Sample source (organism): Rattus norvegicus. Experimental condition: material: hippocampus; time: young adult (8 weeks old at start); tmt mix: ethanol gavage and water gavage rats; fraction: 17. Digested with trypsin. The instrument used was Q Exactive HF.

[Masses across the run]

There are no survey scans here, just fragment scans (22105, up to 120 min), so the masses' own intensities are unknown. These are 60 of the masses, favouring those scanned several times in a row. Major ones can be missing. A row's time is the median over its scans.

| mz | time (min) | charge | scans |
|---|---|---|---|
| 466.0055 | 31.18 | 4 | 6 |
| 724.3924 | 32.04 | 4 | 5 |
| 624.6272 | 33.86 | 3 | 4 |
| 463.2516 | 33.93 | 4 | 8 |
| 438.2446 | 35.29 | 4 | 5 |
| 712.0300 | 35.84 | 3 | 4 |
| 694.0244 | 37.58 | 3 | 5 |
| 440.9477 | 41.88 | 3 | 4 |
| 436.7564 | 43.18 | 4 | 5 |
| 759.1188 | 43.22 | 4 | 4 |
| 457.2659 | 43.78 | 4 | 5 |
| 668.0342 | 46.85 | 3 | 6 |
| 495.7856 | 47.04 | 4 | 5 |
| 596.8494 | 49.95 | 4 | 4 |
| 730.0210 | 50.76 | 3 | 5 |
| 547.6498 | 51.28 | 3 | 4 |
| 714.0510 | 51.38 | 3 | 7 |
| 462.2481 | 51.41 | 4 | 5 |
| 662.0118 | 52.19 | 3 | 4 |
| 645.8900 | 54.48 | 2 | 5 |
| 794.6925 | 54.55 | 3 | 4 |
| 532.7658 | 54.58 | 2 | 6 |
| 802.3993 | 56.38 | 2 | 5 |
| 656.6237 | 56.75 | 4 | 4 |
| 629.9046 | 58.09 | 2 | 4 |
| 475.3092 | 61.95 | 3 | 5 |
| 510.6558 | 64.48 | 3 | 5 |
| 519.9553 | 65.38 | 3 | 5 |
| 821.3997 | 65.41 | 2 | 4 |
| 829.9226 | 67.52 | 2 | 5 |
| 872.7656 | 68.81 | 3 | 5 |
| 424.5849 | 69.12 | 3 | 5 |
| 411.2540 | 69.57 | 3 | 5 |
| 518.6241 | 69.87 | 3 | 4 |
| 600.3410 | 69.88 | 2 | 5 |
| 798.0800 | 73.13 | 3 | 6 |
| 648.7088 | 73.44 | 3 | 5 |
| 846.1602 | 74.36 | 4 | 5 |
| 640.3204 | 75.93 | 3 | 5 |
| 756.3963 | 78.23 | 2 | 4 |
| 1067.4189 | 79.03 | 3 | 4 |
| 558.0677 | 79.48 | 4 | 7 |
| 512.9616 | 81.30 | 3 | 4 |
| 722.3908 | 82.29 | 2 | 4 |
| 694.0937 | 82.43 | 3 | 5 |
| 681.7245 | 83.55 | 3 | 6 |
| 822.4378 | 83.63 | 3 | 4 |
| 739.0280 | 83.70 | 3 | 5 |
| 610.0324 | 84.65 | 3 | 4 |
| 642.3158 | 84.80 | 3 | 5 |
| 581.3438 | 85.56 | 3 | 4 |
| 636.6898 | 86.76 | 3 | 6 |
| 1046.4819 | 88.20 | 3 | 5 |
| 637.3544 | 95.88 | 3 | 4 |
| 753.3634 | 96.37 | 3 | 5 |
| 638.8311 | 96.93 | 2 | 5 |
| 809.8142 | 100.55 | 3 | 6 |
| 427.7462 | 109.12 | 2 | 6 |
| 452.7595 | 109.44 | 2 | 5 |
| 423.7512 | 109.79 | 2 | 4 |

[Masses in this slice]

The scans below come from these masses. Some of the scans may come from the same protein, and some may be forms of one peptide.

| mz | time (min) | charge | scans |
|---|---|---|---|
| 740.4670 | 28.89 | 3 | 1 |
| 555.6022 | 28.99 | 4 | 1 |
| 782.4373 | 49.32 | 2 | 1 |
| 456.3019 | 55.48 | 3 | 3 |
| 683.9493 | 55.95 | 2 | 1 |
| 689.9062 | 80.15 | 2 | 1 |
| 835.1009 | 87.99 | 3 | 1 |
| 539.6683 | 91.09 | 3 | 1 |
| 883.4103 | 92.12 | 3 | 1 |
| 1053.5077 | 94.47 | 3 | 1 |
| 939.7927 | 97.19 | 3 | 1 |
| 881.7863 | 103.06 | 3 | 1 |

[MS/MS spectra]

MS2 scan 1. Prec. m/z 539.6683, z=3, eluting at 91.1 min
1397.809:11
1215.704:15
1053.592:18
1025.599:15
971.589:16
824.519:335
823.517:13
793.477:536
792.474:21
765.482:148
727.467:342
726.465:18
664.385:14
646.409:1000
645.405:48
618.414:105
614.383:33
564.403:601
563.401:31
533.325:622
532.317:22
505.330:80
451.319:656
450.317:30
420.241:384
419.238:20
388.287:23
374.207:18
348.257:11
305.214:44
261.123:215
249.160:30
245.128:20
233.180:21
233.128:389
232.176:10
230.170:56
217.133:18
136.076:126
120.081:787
Ion assignments: 451.319 y1, 564.403 y2, 727.467 y3, 824.519 y4, 971.589 y5, 420.241 b1, 533.325 b2, 646.409 b3, 793.477 b4, 1053.592 b6, 505.330 a2, 618.414 a3, 765.482 a4, 1025.599 a6, 217.133 internal FP-CO, 233.128 internal PY-CO, 245.128 internal FP, 261.123 internal PY, 374.207 internal PYI, 120.081 imm. F, 136.076 imm. Y, 305.214 intact tag
First choice: [+304.2071]-DILFPYIK[+304.2071] 0.99
Protein: Enolase-phosphatase E1 (Enoph1, Q5PPH0)

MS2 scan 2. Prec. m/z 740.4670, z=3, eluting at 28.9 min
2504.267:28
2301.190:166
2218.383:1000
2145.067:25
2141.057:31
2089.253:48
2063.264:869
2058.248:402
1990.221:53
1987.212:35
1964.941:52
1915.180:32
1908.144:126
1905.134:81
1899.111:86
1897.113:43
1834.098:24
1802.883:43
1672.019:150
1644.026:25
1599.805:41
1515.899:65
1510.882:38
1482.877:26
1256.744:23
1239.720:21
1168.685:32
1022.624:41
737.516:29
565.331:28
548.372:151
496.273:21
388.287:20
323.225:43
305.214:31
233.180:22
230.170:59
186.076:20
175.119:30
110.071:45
Ion assignments: 548.372 y2, 1482.877 y9, 737.516 b1, 1168.685 b6, 1239.720 b7, 1672.019 b8, 1644.026 a8, 305.214 intact tag
First choice: [+304.2071]-K[+304.2071]ASSGEAK[+304.2071]PK[+304.2071] 0.90
Protein: H1.3 linker histone, cluster member (H4f3, M0R7B4)

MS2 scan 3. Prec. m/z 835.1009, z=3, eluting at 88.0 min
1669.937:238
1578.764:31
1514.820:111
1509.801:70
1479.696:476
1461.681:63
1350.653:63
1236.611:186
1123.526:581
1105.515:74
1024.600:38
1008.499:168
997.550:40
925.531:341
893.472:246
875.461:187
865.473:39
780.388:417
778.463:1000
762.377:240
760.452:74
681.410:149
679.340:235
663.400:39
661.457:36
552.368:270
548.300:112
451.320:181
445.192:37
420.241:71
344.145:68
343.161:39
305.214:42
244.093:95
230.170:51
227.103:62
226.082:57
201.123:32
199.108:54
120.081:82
Ion assignments: 451.320 y1, 552.368 y2, 681.410 y3, 778.463 y4, 925.531 y5, 1024.600 y6, 420.241 b1, 548.300 b2, 679.340 b3, 780.388 b4, 893.472 b5, 1008.499 b6, 1123.526 b7, 1236.611 b8, 1350.653 b9, 1479.696 b10, 1578.764 b11, 663.400 y3-H2O, 760.452 y4-H2O, 762.377 b4-H2O, 875.461 b5-H2O, 1105.515 b7-H2O, 1461.681 b10-H2O, 865.473 a5, 199.108 internal PE-CO, 226.082 internal NE-H2O, 227.103 internal PE, 244.093 internal NE, 343.161 internal DLN, 344.145 internal IDD, 445.192 internal TIDD, 120.081 imm. F, 305.214 intact tag
First choice: [+304.2071]-DQMTIDDLNEVFPETK[+304.2071] 0.99
Protein: ATP synthase peripheral stalk subunit d, mitochondrial (Atp5pd, P31399)

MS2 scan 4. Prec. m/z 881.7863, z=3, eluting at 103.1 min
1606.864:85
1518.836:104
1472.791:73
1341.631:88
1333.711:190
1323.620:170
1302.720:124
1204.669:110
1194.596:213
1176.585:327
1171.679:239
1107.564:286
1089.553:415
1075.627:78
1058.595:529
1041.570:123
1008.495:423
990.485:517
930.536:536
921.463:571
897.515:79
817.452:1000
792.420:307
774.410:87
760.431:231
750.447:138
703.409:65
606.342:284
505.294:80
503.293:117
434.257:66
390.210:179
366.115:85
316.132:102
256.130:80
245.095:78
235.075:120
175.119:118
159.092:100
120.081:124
Ion assignments: 175.119 y1, 390.210 y4, 503.293 y5, 703.409 y7, 760.431 y8, 817.452 y9, 930.536 y10, 1058.595 y11, 1171.679 y12, 1302.720 y13, 434.257 b1, 505.294 b2, 606.342 b3, 792.420 b4, 921.463 b5, 1008.495 b6, 1107.564 b7, 1194.596 b8, 1341.631 b9, 1041.570 y11-NH3, 1472.791 y15-CH4SO, 774.410 b4-H2O, 990.485 b6-H2O, 1089.553 b7-H2O, 1176.585 b8-H2O, 1323.620 b9-H2O, 235.075 internal SM[+15.9949], 366.115 internal SM[+15.9949]M, 159.092 imm. W
First choice: [+304.2071]-EATWESVSM[+15.9949]MLQLGGTVIGSAR 0.99
Protein: ATP-dependent 6-phosphofructokinase, muscle type (Pfkm, P47858)

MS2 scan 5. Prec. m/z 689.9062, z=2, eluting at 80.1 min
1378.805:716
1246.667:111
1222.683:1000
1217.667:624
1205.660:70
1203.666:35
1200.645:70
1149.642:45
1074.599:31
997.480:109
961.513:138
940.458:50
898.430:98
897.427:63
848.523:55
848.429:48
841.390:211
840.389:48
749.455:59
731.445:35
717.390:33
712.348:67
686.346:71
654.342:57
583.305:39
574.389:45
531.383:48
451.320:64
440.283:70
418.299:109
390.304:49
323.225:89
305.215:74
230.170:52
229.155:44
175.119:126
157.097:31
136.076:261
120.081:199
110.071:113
Ion assignments: 175.119 y1, 717.390 y6, 848.429 y7, 961.513 y8, 418.299 b1, 531.383 b2, 749.455 b4, 848.523 b5, 731.445 b4-H2O, 390.304 a1, 1378.805 precursor, 305.215 intact tag
First choice: [+304.2071]-IIMSVLNER 0.90
Protein: Complement C2 (C2, A0A8J8YKQ8)

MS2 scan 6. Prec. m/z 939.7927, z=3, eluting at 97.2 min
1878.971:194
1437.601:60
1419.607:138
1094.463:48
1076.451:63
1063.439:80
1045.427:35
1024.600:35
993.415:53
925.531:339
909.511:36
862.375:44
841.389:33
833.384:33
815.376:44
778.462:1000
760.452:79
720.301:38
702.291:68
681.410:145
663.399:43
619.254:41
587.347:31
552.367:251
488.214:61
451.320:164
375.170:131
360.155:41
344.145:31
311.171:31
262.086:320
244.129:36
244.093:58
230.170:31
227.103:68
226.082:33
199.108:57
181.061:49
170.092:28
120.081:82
Compared with scan 3, this peptide measures about 314.08 Da heavier. The peaks in common include scan 3's y1, y2, y3, y4, y5 and y6. Moved by the same mass: scan 3's b2 to 862.375 (b7 here), b3 to 993.415 (b8 here), b4 to 1094.463 (b9 here), b7 to 1437.601 (b12 here).
Ion assignments: 451.320 y1, 552.367 y2, 681.410 y3, 778.462 y4, 925.531 y5, 1024.600 y6, 262.086 b2, 375.170 b3, 862.375 b7, 993.415 b8, 1094.463 b9, 1437.601 b12, 663.399 y3-H2O, 760.452 y4-H2O, 311.171 b3-CH4SO, 1076.451 b9-H2O, 199.108 internal PE-CO, 227.103 internal PE, 244.093 internal DQ, 344.145 internal IDD, 360.155 internal PFD, 488.214 internal PFDQ, 619.254 internal PFDQM, 720.301 internal PFDQMT, 120.081 imm. F
First choice: NM[+15.9949]IPFDQMTIDDLNEVFPETK[+304.2071] 0.99
Protein: ATP synthase peripheral stalk subunit d, mitochondrial (Atp5pd, P31399)

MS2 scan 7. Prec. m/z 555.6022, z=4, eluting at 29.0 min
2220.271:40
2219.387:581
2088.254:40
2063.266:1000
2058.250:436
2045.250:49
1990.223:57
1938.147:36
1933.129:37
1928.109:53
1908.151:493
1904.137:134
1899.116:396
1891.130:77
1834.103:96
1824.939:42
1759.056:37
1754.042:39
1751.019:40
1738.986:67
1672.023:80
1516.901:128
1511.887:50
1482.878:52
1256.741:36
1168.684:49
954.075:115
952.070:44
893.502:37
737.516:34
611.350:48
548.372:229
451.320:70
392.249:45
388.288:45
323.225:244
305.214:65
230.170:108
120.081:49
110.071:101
Same neutral mass as scan 2, in a different charge state and at about the same time. Recurring here: that scan's b1, b6, b8, y2 and y9.
Ion assignments: 451.320 y1, 548.372 y2, 1482.878 y9, 737.516 b1, 1168.684 b6, 1672.023 b8, 2219.387 precursor, 305.214 intact tag
First choice: [+304.2071]-K[+304.2071]ASSGEAK[+304.2071]PK[+304.2071] 0.90
Protein: H1.3 linker histone, cluster member (H4f3, M0R7B4)

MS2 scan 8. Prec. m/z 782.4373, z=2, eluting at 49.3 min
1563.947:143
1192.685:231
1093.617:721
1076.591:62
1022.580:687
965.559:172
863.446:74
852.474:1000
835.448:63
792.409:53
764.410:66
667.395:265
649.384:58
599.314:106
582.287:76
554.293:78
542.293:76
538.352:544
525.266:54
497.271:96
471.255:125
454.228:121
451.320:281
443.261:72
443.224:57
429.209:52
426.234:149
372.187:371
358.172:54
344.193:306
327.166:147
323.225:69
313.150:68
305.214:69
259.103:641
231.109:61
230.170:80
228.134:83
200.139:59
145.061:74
Ion assignments: 451.320 y1, 538.352 y2, 667.395 y3, 852.474 y5, 965.559 y6, 1022.580 y7, 1093.617 y8, 1192.685 y9, 145.061 b2, 259.103 b3, 372.187 b4, 471.255 b5, 542.293 b6, 599.314 b7, 649.384 y3-H2O, 764.410 y4-NH3, 835.448 y5-NH3, 1076.591 y8-NH3, 454.228 b5-NH3, 525.266 b6-NH3, 582.287 b7-NH3, 231.109 a3, 344.193 a4, 443.261 a5, 200.139 internal NI-CO, 228.134 internal NI, 305.214 intact tag
First choice: SGNIVAGIANESK[+304.2071] 0.99
Protein: GMP synthase [glutamine-hydrolyzing] (Gmps, Q4V7C6)

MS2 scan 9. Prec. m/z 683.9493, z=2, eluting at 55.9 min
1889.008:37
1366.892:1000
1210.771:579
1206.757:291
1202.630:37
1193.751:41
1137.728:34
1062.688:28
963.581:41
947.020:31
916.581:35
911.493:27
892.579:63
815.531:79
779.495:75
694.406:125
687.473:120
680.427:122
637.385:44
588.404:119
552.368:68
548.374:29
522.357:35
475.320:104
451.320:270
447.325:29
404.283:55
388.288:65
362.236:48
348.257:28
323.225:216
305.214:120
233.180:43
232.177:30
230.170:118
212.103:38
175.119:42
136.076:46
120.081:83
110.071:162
Ion assignments: 451.320 y1, 552.368 y2, 680.427 y3, 779.495 y4, 892.579 y5, 362.236 b1, 475.320 b2, 588.404 b3, 687.473 b4, 815.531 b5, 916.581 b6, 447.325 a2, 1366.892 precursor, 305.214 intact tag
First choice: [+304.2071]-GILVQTK[+304.2071] 0.99
Protein: H1.3 linker histone, cluster member (H4f3, M0R7B4)

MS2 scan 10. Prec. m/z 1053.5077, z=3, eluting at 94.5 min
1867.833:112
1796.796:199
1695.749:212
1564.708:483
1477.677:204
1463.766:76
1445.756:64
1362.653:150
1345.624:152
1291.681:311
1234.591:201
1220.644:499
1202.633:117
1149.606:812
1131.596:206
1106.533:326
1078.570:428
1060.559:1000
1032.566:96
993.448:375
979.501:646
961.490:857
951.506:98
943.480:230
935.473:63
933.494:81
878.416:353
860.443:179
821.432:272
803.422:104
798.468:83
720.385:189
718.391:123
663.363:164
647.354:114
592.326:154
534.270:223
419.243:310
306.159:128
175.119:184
Ion assignments: 175.119 y1, 306.159 y2, 419.243 y3, 534.270 y4, 647.354 y5, 718.391 y6, 878.416 y7, 993.448 y8, 1106.533 y9, 1234.591 y10, 1362.653 y11, 1477.677 y12, 1564.708 y13, 1695.749 y14, 1796.796 y15, 1867.833 y16, 592.326 b3, 663.363 b4, 720.385 b5, 821.432 b6, 979.501 b8, 1078.570 b9, 1149.606 b10, 1220.644 b11, 1291.681 b12, 1463.766 b14, 1345.624 y11-NH3, 803.422 b6-H2O, 860.443 b7-H2O, 961.490 b8-H2O, 1060.559 b9-H2O, 1131.596 b10-H2O, 1202.633 b11-H2O, 1445.756 b14-H2O, 951.506 a8
First choice: [+304.2071]-ATDAGTGTVAAAATMSDQQLDC[+57.0215]ALDLMR 0.99
Protein: F-actin-capping protein subunit beta (Capzb, A0A8I6GFB3)

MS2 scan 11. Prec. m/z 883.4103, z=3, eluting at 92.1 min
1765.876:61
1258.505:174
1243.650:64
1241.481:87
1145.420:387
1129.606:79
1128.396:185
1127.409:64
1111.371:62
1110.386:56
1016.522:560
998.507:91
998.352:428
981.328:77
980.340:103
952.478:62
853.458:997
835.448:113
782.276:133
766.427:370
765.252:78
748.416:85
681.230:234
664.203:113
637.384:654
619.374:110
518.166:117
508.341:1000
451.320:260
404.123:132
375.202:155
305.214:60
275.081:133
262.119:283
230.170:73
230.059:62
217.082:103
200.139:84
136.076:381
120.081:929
Ion assignments: 451.320 y1, 508.341 y2, 637.384 y3, 766.427 y4, 853.458 y5, 1016.522 y6, 1129.606 y7, 1243.650 y8, 275.081 b2, 404.123 b3, 518.166 b4, 681.230 b5, 782.276 b6, 998.352 b8, 1145.420 b9, 1258.505 b10, 619.374 y3-H2O, 748.416 y4-H2O, 375.202 y4-NH3 2+, 835.448 y5-H2O, 998.507 y6-H2O, 664.203 b5-NH3, 765.252 b6-NH3, 980.340 b8-H2O, 981.328 b8-NH3, 1127.409 b9-H2O, 1128.396 b9-NH3, 1241.481 b10-NH3, 217.082 internal TD, 262.119 internal FN, 120.081 imm. F, 136.076 imm. Y, 305.214 intact tag
First choice: C[+57.0215]NENYTTDFIFNLYSEEGK[+304.2071] 0.99
Protein: ATP-dependent 6-phosphofructokinase, muscle type (Pfkm, P47858)

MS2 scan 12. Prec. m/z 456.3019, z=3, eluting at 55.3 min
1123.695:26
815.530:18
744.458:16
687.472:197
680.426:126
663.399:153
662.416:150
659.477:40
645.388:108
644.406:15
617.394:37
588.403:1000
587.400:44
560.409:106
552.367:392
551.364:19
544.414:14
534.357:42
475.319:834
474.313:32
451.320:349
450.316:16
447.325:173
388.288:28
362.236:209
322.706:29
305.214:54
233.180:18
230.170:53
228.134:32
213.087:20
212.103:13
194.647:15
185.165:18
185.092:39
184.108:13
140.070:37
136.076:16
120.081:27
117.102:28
The same neutral mass as scan 9, at another charge. Recurring here: that scan's b1, b2, b3, b4, b5, y1, y2 and y3.
Ion assignments: 451.320 y1, 552.367 y2, 680.426 y3, 362.236 b1, 475.319 b2, 588.403 b3, 687.472 b4, 815.530 b5, 534.357 y2-H2O, 662.416 y3-H2O, 663.399 y3-NH3, 447.325 a2, 560.409 a3, 659.477 a4, 228.134 internal VQ, 305.214 intact tag
First choice: [+304.2071]-GILVQTK[+304.2071] 0.99
Protein: H1.3 linker histone, cluster member (H4f3, M0R7B4)

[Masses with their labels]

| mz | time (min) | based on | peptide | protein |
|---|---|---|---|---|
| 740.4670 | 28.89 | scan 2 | [+304.2071]-K[+304.2071]ASSGEAK[+304.2071]PK[+304.2071] | H4f3 |
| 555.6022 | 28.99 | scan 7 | [+304.2071]-K[+304.2071]ASSGEAK[+304.2071]PK[+304.2071] | H4f3 |
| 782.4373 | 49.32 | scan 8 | SGNIVAGIANESK[+304.2071] | Gmps |
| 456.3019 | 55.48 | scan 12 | [+304.2071]-GILVQTK[+304.2071] | H4f3 |
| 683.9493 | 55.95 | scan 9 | [+304.2071]-GILVQTK[+304.2071] | H4f3 |
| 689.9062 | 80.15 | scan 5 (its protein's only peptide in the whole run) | [+304.2071]-IIMSVLNER | Complement C2 (A0A8J8YKQ8) (rests on one peptide) |
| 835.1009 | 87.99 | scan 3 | [+304.2071]-DQMTIDDLNEVFPETK[+304.2071] | Atp5pd |
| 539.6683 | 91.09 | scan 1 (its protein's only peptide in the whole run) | [+304.2071]-DILFPYIK[+304.2071] | Enoph1 (rests on one peptide) |
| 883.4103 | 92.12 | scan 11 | C[+57.0215]NENYTTDFIFNLYSEEGK[+304.2071] | Pfkm |
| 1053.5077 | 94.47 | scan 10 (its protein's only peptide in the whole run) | [+304.2071]-ATDAGTGTVAAAATMSDQQLDC[+57.0215]ALDLMR | Capzb (rests on one peptide) |
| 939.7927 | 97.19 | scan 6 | NM[+15.9949]IPFDQMTIDDLNEVFPETK[+304.2071] | Atp5pd |
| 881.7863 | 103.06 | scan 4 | [+304.2071]-EATWESVSM[+15.9949]MLQLGGTVIGSAR | Pfkm |

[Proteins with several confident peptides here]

- Scans 2, 7, 9 and 12: 2 peptides of H1.3 linker histone, cluster member (H4f3, M0R7B4). These scans cover residues 92-98 and 111-120 of its 220 residues.
- Scans 3 and 6: 2 peptides of ATP synthase peripheral stalk subunit d, mitochondrial (Atp5pd, P31399). These scans cover residues 124-144 of its 161 residues.
- Scans 4 and 11: 2 peptides of ATP-dependent 6-phosphofructokinase, muscle type (Pfkm, P47858). These scans cover residues 67-88 and 631-649 of its 780 residues.